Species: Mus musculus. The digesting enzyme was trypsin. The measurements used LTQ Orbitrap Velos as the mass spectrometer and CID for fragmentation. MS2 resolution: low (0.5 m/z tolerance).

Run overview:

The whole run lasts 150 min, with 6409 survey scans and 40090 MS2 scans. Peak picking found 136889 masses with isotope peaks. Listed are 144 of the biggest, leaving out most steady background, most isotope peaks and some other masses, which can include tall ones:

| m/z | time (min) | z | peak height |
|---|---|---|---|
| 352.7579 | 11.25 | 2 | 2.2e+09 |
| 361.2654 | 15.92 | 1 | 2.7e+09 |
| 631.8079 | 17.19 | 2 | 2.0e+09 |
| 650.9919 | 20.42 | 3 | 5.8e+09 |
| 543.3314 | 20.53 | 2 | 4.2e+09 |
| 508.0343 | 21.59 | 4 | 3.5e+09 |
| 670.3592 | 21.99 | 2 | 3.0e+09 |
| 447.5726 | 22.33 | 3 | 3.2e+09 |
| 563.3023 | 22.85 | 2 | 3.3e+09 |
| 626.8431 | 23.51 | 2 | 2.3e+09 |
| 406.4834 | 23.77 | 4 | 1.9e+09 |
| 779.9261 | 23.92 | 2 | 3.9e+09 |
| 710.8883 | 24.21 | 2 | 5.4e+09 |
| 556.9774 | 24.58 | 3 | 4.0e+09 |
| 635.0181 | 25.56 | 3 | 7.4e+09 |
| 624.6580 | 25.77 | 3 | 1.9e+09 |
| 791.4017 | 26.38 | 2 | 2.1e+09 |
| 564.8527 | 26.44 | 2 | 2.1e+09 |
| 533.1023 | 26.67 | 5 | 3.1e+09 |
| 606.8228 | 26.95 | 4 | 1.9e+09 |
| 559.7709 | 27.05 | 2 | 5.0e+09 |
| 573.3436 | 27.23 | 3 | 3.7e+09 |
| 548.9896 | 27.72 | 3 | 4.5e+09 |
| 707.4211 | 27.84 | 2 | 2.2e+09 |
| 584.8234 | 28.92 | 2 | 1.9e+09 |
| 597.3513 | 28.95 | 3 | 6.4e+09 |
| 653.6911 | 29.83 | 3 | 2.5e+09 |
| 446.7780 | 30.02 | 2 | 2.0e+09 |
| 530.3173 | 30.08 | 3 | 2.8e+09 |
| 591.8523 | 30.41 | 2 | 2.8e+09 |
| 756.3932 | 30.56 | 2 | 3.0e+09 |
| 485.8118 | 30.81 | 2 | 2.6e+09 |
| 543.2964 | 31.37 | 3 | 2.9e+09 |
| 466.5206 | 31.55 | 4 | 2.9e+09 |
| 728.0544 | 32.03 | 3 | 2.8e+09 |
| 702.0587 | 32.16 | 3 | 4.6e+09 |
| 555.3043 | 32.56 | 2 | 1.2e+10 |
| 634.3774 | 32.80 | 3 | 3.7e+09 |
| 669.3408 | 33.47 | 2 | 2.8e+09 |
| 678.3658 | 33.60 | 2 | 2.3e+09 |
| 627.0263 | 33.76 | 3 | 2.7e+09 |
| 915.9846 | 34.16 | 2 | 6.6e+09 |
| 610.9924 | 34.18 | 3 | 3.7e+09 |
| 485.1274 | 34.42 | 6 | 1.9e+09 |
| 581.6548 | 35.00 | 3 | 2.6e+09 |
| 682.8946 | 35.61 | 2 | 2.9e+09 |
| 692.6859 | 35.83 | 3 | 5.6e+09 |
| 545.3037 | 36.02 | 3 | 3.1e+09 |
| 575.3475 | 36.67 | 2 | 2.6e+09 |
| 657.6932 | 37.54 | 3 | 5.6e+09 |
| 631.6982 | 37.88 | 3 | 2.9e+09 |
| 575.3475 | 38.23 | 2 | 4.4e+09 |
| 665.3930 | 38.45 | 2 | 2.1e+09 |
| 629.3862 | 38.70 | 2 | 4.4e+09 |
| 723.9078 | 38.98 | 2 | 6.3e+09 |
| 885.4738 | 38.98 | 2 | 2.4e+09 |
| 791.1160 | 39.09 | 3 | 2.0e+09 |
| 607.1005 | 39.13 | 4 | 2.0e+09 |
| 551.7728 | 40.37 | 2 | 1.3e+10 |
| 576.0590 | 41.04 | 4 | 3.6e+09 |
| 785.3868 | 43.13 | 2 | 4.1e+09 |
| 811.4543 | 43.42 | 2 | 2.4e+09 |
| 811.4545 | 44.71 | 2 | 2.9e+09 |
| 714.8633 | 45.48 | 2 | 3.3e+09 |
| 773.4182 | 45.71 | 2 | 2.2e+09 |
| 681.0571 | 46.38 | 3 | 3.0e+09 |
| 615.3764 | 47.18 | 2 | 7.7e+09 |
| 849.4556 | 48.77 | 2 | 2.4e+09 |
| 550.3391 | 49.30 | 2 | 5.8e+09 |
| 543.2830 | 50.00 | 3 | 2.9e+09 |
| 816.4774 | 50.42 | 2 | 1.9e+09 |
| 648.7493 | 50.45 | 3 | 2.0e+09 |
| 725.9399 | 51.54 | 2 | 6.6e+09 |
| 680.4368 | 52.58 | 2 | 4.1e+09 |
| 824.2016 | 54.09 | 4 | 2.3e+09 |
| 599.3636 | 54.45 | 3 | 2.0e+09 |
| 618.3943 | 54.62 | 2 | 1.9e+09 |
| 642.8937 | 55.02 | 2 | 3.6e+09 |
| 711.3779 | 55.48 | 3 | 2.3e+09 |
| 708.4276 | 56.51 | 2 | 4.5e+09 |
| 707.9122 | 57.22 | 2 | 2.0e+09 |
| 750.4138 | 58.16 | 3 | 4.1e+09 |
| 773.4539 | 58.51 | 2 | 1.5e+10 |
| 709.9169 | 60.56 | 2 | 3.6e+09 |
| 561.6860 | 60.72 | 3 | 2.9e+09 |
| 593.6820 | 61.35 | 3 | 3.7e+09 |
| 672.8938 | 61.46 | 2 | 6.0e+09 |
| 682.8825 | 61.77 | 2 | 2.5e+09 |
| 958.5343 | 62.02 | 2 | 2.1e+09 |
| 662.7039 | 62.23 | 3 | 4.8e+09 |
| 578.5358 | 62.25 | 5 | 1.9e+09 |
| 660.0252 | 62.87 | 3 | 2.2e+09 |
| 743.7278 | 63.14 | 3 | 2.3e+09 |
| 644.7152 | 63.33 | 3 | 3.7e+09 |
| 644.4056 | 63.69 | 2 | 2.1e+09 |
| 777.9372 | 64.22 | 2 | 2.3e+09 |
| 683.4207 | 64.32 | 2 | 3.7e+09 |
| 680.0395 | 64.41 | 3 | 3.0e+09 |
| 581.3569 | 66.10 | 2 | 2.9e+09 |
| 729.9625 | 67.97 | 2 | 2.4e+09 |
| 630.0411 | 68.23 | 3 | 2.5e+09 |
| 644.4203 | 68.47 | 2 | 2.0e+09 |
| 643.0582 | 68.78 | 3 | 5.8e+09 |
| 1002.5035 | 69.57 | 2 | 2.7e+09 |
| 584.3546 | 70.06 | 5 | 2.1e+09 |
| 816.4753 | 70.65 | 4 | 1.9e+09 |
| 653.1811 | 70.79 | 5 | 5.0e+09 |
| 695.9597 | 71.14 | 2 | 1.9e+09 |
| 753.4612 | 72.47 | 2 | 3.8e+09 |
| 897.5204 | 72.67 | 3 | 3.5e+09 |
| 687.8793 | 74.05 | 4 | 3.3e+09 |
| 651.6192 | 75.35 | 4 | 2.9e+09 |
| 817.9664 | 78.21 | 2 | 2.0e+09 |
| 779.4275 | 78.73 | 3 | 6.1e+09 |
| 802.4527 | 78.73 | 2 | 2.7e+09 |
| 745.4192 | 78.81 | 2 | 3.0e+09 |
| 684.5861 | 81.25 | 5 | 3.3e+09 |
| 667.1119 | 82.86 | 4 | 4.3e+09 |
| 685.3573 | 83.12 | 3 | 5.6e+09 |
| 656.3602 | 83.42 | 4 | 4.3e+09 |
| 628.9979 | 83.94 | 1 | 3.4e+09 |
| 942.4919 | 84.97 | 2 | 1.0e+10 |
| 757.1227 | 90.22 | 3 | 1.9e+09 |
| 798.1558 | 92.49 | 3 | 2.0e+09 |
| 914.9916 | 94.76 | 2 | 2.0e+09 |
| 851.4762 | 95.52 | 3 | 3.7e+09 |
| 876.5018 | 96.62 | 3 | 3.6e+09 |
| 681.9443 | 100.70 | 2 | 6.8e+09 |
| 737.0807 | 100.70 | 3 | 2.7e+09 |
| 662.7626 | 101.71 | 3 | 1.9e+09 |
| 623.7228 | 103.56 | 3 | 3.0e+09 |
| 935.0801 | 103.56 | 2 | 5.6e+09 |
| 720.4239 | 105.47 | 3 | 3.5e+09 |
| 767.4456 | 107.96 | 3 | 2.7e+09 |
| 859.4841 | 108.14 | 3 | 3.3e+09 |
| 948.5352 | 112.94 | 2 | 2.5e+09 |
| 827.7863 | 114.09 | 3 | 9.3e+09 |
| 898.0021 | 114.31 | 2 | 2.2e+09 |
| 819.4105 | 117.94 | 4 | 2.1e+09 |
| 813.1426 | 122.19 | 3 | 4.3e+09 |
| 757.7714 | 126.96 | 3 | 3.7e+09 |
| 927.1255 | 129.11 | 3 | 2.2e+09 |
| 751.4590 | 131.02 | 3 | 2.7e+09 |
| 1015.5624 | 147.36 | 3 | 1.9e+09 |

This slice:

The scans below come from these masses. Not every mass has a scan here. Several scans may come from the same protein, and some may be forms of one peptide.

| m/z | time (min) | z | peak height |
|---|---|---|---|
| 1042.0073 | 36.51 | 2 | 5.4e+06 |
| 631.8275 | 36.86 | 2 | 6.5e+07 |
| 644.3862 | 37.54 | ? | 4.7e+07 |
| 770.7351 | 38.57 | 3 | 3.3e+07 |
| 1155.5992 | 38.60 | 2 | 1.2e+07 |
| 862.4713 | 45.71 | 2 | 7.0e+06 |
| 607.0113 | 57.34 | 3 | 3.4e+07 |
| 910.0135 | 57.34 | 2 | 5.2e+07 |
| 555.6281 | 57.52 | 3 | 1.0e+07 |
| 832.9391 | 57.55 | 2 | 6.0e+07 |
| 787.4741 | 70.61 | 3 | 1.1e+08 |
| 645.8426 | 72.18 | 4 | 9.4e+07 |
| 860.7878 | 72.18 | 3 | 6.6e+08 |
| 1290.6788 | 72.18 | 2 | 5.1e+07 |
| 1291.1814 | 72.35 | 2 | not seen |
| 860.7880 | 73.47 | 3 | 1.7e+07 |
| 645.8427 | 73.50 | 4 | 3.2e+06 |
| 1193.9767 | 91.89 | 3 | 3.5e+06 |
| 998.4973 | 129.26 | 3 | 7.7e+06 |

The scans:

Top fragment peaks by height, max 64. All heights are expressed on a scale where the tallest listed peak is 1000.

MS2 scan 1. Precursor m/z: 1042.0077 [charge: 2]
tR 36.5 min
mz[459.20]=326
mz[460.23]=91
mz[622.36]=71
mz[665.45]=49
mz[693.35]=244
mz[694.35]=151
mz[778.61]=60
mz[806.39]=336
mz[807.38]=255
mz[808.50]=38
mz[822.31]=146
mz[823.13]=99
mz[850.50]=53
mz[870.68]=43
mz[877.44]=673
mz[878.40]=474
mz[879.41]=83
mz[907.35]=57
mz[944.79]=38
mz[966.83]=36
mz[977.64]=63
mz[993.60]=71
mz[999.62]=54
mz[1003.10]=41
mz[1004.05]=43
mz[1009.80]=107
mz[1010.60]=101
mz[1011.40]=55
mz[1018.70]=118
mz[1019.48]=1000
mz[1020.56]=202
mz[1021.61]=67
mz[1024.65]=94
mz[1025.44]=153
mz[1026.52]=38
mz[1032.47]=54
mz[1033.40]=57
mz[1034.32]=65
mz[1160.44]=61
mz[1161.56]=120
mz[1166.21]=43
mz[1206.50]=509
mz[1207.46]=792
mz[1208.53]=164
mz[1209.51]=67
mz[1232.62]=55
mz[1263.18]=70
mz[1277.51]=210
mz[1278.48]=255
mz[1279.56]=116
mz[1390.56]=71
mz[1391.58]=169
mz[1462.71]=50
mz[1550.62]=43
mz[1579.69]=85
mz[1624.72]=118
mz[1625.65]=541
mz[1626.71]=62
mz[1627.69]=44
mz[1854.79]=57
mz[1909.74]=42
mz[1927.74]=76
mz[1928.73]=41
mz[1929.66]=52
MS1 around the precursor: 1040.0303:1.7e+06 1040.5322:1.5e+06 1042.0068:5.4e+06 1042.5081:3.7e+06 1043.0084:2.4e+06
Putative peptide: [+229.1629]-GGDYALAPGS[+27.9949]QSSEMSLR, 10% / [+229.1629]-GGDYALAPGSQS[+27.9949]SEMSLR, 10% / [+229.1629]-GGDYALAPGSQSSEMS[+27.9949]LR, 10% / [+229.1629]-GGDYALAPGSQSS[+27.9949]EMSLR, 10%
Too few site-determining ions to place the modification firmly.
Protein: H-2 class I histocompatibility antigen, D-B alpha chain (H2-D1, P01899) (or a close relative), if the peptide is right
Labelled peaks, taking the likeliest candidate:
877.44: b7
1206.50: y11
878.40: b7 M+1
806.39: b6
459.20: b3
693.35: b5
1277.51: y12
1624.72: y15
460.23: b3 M+1
1390.56: y13
622.36: b4
665.45: a5

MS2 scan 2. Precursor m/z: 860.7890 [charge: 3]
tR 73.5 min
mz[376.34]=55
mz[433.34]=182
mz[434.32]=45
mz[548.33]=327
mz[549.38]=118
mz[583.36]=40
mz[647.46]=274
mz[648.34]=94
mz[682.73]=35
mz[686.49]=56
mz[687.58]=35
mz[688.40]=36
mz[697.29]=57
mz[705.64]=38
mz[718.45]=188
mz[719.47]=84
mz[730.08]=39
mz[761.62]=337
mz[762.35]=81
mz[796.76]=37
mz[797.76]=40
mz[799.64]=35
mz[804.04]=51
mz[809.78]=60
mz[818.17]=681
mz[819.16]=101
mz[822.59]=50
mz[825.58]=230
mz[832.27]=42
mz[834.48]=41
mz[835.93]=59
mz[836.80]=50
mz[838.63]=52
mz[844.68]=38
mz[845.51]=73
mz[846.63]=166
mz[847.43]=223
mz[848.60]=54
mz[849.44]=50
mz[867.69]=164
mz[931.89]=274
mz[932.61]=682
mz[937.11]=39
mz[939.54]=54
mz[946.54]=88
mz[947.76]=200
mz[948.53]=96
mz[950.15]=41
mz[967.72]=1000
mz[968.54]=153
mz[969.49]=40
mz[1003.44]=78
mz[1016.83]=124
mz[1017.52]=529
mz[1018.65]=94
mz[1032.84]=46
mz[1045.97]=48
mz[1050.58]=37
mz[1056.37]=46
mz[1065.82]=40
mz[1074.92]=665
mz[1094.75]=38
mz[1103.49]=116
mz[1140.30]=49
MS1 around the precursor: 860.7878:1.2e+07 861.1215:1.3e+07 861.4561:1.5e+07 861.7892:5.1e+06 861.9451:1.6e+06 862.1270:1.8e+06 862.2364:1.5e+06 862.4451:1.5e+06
Putative peptide: [+229.1629]-ALHEQEIDC[+125.0477]QLVEAVDGK[+229.1629], 99%
Protein: Procollagen galactosyltransferase 1 (Colgalt1, Q8K297)
Labelled peaks:
967.72: b14(2+)
818.17: b11(2+)
1074.92: b16(2+)
761.62: b10(2+)
548.33: y3
931.89: b13(2+)
647.46: y4
847.43: y6
718.45: y5
433.34: y2
867.69: b12(2+)
1016.83: b15(2+)
549.38: y3 M+1
1103.49: b17(2+)
648.34: y4 M+1
946.54: y7
719.47: y5 M+1
376.34: y1
848.60: y6 M+1
822.59: y12(2+)
434.32: y2 M+1
583.36: b8(2+)
1050.58: b7

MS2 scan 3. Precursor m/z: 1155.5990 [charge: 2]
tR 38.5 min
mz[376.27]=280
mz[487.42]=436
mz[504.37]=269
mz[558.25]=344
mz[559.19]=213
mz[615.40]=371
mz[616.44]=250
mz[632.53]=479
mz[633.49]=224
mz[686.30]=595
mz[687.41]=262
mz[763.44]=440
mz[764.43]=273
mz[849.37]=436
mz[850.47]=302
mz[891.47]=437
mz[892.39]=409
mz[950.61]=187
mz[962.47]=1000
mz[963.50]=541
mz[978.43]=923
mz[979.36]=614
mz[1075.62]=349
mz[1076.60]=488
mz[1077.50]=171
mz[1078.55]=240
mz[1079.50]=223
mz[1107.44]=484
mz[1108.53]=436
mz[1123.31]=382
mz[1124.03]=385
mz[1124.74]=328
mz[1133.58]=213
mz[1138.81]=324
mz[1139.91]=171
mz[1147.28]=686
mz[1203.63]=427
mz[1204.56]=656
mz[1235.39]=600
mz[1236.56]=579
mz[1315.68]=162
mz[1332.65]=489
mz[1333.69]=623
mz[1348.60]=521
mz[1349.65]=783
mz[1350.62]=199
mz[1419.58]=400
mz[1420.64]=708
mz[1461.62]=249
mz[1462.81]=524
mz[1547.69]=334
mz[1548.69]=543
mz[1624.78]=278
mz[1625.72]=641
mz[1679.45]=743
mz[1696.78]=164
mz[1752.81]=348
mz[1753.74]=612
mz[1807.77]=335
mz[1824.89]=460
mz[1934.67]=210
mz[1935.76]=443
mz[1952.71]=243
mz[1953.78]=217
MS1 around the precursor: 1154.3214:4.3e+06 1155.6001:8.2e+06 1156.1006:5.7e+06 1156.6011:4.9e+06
Putative peptide: [+229.1629]-EQAGAYEEQLAQMQQK[+229.1629], 99%
Protein: Golgin subfamily A member 4 (Golga4, Q91VW5)
Labelled peaks:
962.47: y6
978.43: b7
979.36: b7 M+1
1235.39: b9
686.30: b5
1236.56: b9 M+1
963.50: y6 M+1
1348.60: b10
1332.65: y9
1107.44: b8
632.53: y3
763.44: y4
891.47: y5
849.37: b6
1203.63: y8
1419.58: b11
615.40: b4
1075.62: y7
1752.81: y13
558.25: b3
1547.69: b12
850.47: b6 M+1
376.27: y1
1624.78: y11
764.43: y4 M+1
504.37: y2
687.41: b5 M+1
1461.62: y10
633.49: y3 M+1
1315.68: y9-NH3

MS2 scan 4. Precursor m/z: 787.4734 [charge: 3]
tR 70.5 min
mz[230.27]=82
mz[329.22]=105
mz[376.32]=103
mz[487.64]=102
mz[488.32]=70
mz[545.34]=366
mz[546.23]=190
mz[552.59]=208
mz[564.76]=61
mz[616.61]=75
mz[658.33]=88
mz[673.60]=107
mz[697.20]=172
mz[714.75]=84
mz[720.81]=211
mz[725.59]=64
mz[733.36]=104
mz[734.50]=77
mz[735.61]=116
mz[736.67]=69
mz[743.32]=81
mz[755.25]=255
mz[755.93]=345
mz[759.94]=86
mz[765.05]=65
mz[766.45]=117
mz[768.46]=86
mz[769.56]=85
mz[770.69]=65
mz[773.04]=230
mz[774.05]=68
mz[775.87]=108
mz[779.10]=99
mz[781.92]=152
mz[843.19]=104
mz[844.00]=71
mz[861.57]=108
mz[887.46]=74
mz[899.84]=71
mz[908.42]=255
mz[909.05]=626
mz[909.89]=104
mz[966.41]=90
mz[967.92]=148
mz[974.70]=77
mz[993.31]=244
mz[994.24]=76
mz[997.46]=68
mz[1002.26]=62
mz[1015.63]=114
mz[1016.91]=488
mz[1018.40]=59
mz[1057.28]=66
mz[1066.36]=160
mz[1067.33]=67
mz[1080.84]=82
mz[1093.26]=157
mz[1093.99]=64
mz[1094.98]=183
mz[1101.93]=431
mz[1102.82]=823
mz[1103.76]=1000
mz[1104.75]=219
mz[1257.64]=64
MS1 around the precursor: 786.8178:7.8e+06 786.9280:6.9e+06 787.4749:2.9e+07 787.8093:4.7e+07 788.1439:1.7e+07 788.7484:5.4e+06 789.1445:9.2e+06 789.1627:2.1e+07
Putative peptide: [+229.1629]-VTDLQTQLEELQK[+229.1629]K[+229.1629], 99%
Protein: Golgin subfamily A member 4 (Golga4, Q91VW5)
Labelled peaks:
1103.76: y5
909.05: y11(2+)
1016.91: y13(2+)
545.34: b3
993.31: b13(2+)
1104.75: y5 M+1
552.59: y5(2+)
1015.63: b7
861.57: y3
673.60: y7(2+)
329.22: b1
733.36: y2
843.19: y10-H2O(2+)
376.32: y1
779.10: y9-H2O(2+)
966.41: y12(2+)
658.33: b4
768.46: b5-H2O
974.70: y4
887.46: b6
1257.64: b9
564.76: b8(2+)

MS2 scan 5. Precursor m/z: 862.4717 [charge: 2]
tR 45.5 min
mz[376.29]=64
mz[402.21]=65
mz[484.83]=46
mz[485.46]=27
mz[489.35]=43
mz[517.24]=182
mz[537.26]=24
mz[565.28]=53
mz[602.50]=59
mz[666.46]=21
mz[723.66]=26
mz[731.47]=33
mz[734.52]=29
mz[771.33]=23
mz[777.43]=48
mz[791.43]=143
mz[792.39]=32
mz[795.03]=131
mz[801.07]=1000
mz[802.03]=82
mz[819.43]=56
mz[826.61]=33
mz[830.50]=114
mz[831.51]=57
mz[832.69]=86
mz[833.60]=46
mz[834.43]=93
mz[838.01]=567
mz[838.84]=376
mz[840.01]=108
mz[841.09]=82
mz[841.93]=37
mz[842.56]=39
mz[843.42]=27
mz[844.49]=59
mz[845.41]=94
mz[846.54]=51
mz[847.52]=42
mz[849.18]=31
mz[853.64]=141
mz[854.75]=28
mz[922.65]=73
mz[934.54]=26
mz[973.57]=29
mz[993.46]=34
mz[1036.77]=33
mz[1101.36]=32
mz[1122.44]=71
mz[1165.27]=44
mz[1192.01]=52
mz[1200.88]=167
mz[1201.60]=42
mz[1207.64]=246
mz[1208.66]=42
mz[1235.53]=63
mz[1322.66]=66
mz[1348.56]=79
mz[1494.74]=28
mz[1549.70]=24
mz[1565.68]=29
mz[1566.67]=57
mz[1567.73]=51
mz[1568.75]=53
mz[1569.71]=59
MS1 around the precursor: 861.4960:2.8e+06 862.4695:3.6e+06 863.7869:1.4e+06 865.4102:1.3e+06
Putative peptide: [+229.1629]-GDDSFNQELLK[+229.1629], 99%
Protein: DENN domain containing 4A (Dennd4a, E9Q8V6)
Labelled peaks:
1207.64: y8
517.24: b3
853.64: precursor-H2O(2+)
1348.56: b10
1122.44: b8
1322.66: y9
402.21: b2
376.29: y1
1235.53: b9
602.50: y3
489.35: y2
1208.66: y8 M+1
842.56: y5-NH3
993.46: b7
731.47: y4
973.57: y6

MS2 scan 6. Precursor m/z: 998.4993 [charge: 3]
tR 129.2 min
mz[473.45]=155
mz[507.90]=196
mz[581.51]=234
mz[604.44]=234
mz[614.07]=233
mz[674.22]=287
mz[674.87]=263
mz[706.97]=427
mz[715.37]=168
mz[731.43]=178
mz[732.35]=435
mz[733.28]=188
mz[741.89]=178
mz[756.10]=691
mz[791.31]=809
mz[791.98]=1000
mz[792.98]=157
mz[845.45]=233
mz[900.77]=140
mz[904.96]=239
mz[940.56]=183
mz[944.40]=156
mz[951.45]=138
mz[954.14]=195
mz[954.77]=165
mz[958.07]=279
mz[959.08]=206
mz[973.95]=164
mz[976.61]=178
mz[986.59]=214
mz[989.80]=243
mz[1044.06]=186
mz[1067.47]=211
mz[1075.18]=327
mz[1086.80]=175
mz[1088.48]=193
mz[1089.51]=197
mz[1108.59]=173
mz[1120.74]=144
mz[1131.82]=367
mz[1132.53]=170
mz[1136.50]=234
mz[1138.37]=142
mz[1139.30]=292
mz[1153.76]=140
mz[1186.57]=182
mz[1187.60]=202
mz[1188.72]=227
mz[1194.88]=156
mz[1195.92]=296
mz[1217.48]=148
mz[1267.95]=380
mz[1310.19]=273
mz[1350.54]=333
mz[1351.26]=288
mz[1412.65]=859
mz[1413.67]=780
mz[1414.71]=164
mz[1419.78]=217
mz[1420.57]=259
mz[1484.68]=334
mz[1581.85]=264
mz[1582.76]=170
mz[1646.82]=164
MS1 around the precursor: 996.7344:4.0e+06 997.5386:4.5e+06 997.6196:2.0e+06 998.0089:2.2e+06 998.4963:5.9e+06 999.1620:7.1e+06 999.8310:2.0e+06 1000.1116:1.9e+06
Putative peptide: [+229.1629]-DDRDSPVFWYAPEC[+125.0477]LIQC[+125.0477]K[+229.1629], 99%
Protein: Tyrosine-protein kinase JAK1 (Jak1, P52332)
Labelled peaks:
1412.65: y8
791.31: b11(2+)
1413.67: y8 M+1
756.10: b10(2+)
732.35: y3
706.97: y8(2+)
1267.95: y17(2+)
1075.18: b15(2+)
1195.92: b17(2+)
674.22: b9(2+)
1581.85: b11
581.51: b8(2+)
604.44: y2
845.45: y4
507.90: b7(2+)
1088.48: y14(2+)
733.28: y3 M+1
940.56: y5-H2O
1186.57: y6
731.43: b4
1132.53: y15(2+)
1582.76: b11 M+1
715.37: y3-NH3
1646.82: y10

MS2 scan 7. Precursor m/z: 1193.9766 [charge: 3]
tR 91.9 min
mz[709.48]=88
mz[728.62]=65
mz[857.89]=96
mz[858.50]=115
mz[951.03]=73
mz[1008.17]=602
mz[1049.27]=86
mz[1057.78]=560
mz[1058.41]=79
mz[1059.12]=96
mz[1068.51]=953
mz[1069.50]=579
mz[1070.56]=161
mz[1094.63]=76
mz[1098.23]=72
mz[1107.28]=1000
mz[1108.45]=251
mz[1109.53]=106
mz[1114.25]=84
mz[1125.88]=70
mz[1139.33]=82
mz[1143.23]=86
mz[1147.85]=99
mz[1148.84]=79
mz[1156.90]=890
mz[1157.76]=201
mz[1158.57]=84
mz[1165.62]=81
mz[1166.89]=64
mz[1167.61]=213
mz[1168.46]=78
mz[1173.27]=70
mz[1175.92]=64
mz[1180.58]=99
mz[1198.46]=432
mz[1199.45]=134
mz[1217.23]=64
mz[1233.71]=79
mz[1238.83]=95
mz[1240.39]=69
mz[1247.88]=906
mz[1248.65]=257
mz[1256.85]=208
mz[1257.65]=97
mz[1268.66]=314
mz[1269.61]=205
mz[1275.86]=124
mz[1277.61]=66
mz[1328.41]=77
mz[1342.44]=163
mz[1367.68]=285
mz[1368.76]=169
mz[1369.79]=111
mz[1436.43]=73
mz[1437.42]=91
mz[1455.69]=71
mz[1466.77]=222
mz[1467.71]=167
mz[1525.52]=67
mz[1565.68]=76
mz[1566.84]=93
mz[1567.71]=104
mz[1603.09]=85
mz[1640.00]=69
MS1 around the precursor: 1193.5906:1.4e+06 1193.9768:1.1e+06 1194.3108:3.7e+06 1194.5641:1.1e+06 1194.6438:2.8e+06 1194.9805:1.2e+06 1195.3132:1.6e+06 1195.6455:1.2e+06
Putative peptide: [+229.1629]-MK[+229.1629]ETAHSVLGSDANDVVVTVPFDFGEK[+229.1629], 90%
Protein: Heat shock 70 kDa protein 14 (Hspa14, Q99M31)
Labelled peaks:
1107.28: b17(2+)
1068.51: y7
1247.88: b20-H2O(2+)
1156.90: b18(2+)
1008.17: b15(2+)
1069.50: y7 M+1
1057.78: b16(2+)
1268.66: y9
1367.68: y10
1466.77: y11
1167.61: y8
1256.85: b20(2+)
1269.61: y9 M+1
1368.76: y10 M+1
1467.71: y11 M+1
857.89: b12(2+)
709.48: y4
1603.09: b26(2+)
1168.46: y8 M+1
1436.43: b23(2+)
1098.23: b17-H2O(2+)
1455.69: b9
728.62: b9(2+)

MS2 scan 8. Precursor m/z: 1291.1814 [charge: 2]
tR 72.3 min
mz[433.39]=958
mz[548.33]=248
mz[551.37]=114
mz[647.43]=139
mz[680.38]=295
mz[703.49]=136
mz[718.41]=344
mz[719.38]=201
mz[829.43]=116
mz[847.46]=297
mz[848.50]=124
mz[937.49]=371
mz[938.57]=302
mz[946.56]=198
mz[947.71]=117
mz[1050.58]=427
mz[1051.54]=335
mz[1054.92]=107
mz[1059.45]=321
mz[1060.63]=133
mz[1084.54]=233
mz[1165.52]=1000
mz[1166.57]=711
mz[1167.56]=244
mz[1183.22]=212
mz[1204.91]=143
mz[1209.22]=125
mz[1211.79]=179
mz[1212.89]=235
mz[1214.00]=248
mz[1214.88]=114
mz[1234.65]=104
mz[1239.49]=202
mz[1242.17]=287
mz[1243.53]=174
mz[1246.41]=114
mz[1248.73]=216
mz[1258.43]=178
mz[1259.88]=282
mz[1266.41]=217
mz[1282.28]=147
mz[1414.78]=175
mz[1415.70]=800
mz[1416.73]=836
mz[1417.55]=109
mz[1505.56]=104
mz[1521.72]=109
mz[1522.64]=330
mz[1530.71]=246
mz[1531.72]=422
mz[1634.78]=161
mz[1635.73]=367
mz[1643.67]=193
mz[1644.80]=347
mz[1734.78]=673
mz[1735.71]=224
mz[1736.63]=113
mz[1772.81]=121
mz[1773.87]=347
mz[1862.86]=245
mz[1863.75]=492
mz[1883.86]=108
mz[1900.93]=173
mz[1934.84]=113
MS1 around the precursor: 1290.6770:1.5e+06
Putative peptide: [+229.1629]-ALHEQEIDC[+125.0477]QLVEAVDGK[+229.1629] with an M+1 precursor, 98%
Protein: Procollagen galactosyltransferase 1 (Colgalt1, Q8K297)
Labelled peaks:
1165.52: b8
433.39: y2
1416.73: y10 M+1
1415.70: y10
1166.57: b8 M+1
1050.58: b7
937.49: b6
718.41: y5
1051.54: b7 M+1
1059.45: y8
847.46: y6
680.38: b4
548.33: y3
1530.71: y11
1862.86: b13
719.38: y5 M+1
946.56: y7
1900.93: y14
1634.78: b11
647.43: y4
1060.63: y8 M+1
848.50: y6 M+1
1772.81: y13
947.71: y7 M+1
829.43: y6-H2O
551.37: b3
1521.72: b10
1883.86: y14-NH3

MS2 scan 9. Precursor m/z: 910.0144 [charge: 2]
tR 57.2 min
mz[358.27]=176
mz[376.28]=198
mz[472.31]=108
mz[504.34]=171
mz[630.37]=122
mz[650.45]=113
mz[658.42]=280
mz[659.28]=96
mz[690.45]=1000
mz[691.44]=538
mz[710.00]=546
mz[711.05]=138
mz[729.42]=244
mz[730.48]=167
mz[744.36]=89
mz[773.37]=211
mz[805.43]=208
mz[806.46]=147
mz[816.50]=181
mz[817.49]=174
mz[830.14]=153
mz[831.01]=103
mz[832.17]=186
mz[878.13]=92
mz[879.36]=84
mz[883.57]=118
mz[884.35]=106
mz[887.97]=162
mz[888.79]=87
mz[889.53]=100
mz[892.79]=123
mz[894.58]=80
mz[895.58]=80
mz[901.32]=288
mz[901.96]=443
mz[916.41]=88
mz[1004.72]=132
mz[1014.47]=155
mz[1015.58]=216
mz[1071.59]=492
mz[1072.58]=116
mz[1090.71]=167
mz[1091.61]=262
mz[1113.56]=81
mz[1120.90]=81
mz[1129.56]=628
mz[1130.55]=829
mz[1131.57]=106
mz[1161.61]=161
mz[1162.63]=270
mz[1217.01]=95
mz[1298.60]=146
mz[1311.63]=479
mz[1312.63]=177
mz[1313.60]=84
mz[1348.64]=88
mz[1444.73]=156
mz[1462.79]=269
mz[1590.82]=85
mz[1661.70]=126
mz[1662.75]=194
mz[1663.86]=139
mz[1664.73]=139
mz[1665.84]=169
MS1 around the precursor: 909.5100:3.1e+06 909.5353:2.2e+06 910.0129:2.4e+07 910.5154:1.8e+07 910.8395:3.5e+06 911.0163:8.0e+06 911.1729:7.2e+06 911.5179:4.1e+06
Putative peptide: [+229.1629]-QNWASVVDSVQK[+229.1629], 99%
Protein: Golgin subfamily A member 4 (Golga4, Q91VW5)
Labelled peaks:
690.45: y4
1129.56: b8
691.44: y4 M+1
901.96: precursor-NH3(2+)
658.42: b3
729.42: b4
805.43: y5
376.28: y1
816.50: b5
358.27: b1
504.34: y2
1090.71: y8
1161.61: y9
1444.73: y11-NH3
1014.47: b7
1298.60: b10-NH3
630.37: a3
472.31: b2
659.28: b3 M+1

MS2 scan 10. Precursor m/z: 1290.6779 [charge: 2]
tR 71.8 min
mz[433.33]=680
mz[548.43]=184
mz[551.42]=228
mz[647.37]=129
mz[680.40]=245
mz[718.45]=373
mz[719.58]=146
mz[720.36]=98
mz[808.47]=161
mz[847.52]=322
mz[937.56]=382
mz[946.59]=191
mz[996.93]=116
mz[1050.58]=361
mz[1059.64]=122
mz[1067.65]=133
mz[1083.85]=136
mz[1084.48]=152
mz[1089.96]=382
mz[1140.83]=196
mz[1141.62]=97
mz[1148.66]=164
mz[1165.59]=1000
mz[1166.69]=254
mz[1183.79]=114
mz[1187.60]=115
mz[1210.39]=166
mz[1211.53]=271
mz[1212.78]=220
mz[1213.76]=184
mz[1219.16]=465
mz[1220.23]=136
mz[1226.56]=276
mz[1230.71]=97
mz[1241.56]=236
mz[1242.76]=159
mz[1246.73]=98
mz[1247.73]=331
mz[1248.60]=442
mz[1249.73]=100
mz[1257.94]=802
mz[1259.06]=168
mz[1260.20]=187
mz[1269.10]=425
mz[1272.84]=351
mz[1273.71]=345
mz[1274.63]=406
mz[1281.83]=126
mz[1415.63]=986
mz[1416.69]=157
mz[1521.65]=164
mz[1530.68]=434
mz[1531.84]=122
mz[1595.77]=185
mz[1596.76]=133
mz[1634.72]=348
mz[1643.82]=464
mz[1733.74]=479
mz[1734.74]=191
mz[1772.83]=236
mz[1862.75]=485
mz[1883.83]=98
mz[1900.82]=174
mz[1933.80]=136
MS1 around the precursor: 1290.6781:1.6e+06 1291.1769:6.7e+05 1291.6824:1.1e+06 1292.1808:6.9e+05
Same neutral mass as scan 2, in a different charge state, but 2 min earlier. Shared peaks include that scan's b7, y2, y3, y4, y5, y6 and y7.
Putative peptide: [+229.1629]-ALHEQEIDC[+125.0477]QLVEAVDGK[+229.1629], 99%
Protein: Procollagen galactosyltransferase 1 (Colgalt1, Q8K297)
Labelled peaks:
1165.59: b8
1415.63: y10
433.33: y2
1862.75: b13
1733.74: b12
1643.82: y12
1530.68: y11
937.56: b6
718.45: y5
1050.58: b7
1634.72: b11
847.52: y6
1166.69: b8 M+1
680.40: b4
1772.83: y13
551.42: b3
1140.83: y17(2+)
1734.74: b12 M+1
946.59: y7
548.43: y3
1900.82: y14
1521.65: b10
1148.66: b8-NH3
808.47: b5
1416.69: y10 M+1
1084.48: y16(2+)
719.58: y5 M+1
1933.80: b14
647.37: y4
1281.83: precursor-H2O(2+)
1531.84: y11 M+1
1059.64: y8
1187.60: y9
1883.83: y14-NH3

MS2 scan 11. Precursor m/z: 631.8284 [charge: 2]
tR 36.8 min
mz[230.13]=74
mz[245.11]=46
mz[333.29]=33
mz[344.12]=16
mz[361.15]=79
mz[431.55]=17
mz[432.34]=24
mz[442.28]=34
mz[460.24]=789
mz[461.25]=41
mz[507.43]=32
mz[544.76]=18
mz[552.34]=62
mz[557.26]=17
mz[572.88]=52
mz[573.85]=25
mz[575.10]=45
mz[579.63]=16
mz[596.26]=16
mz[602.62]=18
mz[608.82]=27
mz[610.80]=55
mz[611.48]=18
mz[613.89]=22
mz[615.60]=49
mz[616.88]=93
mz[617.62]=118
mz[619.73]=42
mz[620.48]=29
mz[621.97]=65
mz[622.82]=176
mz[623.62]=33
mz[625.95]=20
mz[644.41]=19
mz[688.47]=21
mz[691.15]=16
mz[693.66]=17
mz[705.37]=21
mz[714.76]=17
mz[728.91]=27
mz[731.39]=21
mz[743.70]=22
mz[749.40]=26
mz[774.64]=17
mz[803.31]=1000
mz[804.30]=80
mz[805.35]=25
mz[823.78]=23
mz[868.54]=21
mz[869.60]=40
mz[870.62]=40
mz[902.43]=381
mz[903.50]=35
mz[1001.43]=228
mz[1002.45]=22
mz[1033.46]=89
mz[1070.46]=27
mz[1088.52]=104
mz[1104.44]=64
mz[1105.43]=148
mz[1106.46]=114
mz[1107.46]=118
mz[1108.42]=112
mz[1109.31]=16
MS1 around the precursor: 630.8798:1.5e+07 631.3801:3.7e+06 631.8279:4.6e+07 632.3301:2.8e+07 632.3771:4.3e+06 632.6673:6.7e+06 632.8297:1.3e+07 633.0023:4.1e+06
Putative peptide: [+229.1629]-MVC[+125.0477]DVVSR, 99%
Protein: Guanine nucleotide-binding protein G(o) subunit alpha (Gnao1, P18872)
Labelled peaks:
803.31: y6
460.24: y4 or b2
902.43: y7
1001.43: b6
622.82: precursor-H2O(2+)
1088.52: b7
804.30: y6 M+1
245.11: y2-NH3
903.50: y7 M+1
333.29: a1
1070.46: b7-H2O
432.34: a2
1002.45: b6 M+1
557.26: y5-H2O

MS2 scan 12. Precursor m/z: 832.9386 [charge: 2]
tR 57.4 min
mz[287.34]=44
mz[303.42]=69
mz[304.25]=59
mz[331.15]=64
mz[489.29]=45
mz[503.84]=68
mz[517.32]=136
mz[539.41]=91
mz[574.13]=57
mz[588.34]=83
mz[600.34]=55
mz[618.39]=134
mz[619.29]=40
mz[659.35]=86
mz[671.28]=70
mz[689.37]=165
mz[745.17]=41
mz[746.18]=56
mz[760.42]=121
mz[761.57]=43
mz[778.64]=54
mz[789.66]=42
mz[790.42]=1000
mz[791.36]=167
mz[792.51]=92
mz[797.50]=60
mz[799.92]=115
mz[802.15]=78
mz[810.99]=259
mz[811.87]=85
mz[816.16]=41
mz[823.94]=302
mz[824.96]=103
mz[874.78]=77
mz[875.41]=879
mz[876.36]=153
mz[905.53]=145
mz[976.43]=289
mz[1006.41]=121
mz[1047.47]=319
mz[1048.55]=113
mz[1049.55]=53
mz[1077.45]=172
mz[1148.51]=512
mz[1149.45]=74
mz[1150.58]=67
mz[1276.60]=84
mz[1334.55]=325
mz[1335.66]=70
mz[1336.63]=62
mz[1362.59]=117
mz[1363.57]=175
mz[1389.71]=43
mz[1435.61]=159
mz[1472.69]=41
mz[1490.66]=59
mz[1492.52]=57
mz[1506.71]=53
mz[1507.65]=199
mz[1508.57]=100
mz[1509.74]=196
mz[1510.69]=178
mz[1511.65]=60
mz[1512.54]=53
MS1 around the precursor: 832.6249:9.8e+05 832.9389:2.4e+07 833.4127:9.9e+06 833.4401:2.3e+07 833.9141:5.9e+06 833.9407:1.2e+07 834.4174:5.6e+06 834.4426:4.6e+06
Putative peptide: [+229.1629]-TWTAADMAAQITR, 99%
Protein: H-2 class I histocompatibility antigen, D-B alpha chain (H2-D1, P01899) (or a close relative)
Labelled peaks:
790.42: y7
875.41: b6
1148.51: y11
1334.55: y12
1047.47: y10
823.94: precursor-H2O(2+)
976.43: y9
1077.45: b8
791.36: y7 M+1
689.37: b4
876.36: b6 M+1
905.53: y8
517.32: y4 or b2
618.39: b3
1006.41: b7
760.42: b5
1048.55: y10 M+1
659.35: y6
1276.60: b10
588.34: y5
1149.45: y11 M+1
671.28: b4-H2O
1335.66: y12 M+1
331.15: b1
1490.66: b12
600.34: b3-H2O
489.29: a2
1389.71: b11
761.57: b5 M+1
1472.69: b12-H2O
619.29: b3 M+1

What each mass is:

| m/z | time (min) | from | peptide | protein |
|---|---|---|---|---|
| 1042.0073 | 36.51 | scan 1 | [+229.1629]-GGDYALAPGS[+27.9949]QSSEMSLR (only a guess) | H2-D1 (or a close relative), if the peptide is right |
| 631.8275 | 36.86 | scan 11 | [+229.1629]-MVC[+125.0477]DVVSR | Gnao1 |
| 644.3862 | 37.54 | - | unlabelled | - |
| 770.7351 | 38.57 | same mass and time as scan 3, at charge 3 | [+229.1629]-EQAGAYEEQLAQMQQK[+229.1629] | Golga4 |
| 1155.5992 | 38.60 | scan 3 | [+229.1629]-EQAGAYEEQLAQMQQK[+229.1629] | Golga4 |
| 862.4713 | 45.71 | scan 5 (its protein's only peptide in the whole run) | [+229.1629]-GDDSFNQELLK[+229.1629] | Dennd4a (rests on one peptide) |
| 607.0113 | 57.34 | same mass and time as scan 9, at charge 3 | [+229.1629]-QNWASVVDSVQK[+229.1629] | Golga4 |
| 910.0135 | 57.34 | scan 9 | [+229.1629]-QNWASVVDSVQK[+229.1629] | Golga4 |
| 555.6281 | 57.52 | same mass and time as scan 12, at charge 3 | [+229.1629]-TWTAADMAAQITR | H2-D1 (or a close relative) |
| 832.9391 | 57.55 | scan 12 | [+229.1629]-TWTAADMAAQITR | H2-D1 (or a close relative) |
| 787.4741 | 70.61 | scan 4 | [+229.1629]-VTDLQTQLEELQK[+229.1629]K[+229.1629] | Golga4 |
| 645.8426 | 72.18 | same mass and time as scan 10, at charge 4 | [+229.1629]-ALHEQEIDC[+125.0477]QLVEAVDGK[+229.1629] | Colgalt1 |
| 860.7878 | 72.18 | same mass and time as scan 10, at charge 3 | [+229.1629]-ALHEQEIDC[+125.0477]QLVEAVDGK[+229.1629] | Colgalt1 |
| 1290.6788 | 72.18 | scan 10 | [+229.1629]-ALHEQEIDC[+125.0477]QLVEAVDGK[+229.1629] | Colgalt1 |
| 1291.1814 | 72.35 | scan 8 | [+229.1629]-ALHEQEIDC[+125.0477]QLVEAVDGK[+229.1629] with an M+1 precursor | Colgalt1 |
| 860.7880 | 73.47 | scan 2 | [+229.1629]-ALHEQEIDC[+125.0477]QLVEAVDGK[+229.1629] | Colgalt1 |
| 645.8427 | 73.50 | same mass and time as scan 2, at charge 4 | [+229.1629]-ALHEQEIDC[+125.0477]QLVEAVDGK[+229.1629] | Colgalt1 |
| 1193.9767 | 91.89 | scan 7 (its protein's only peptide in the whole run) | [+229.1629]-MK[+229.1629]ETAHSVLGSDANDVVVTVPFDFGEK[+229.1629] | Hspa14 (rests on one peptide) |
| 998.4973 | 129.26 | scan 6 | [+229.1629]-DDRDSPVFWYAPEC[+125.0477]LIQC[+125.0477]K[+229.1629] | Jak1 |

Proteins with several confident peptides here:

- Scans 3, 4 and 9: 3 peptides of Golgin subfamily A member 4 (Golga4, Q91VW5). These scans cover residues 832-847, 1840-1851 and 2085-2098 of its 2238 residues.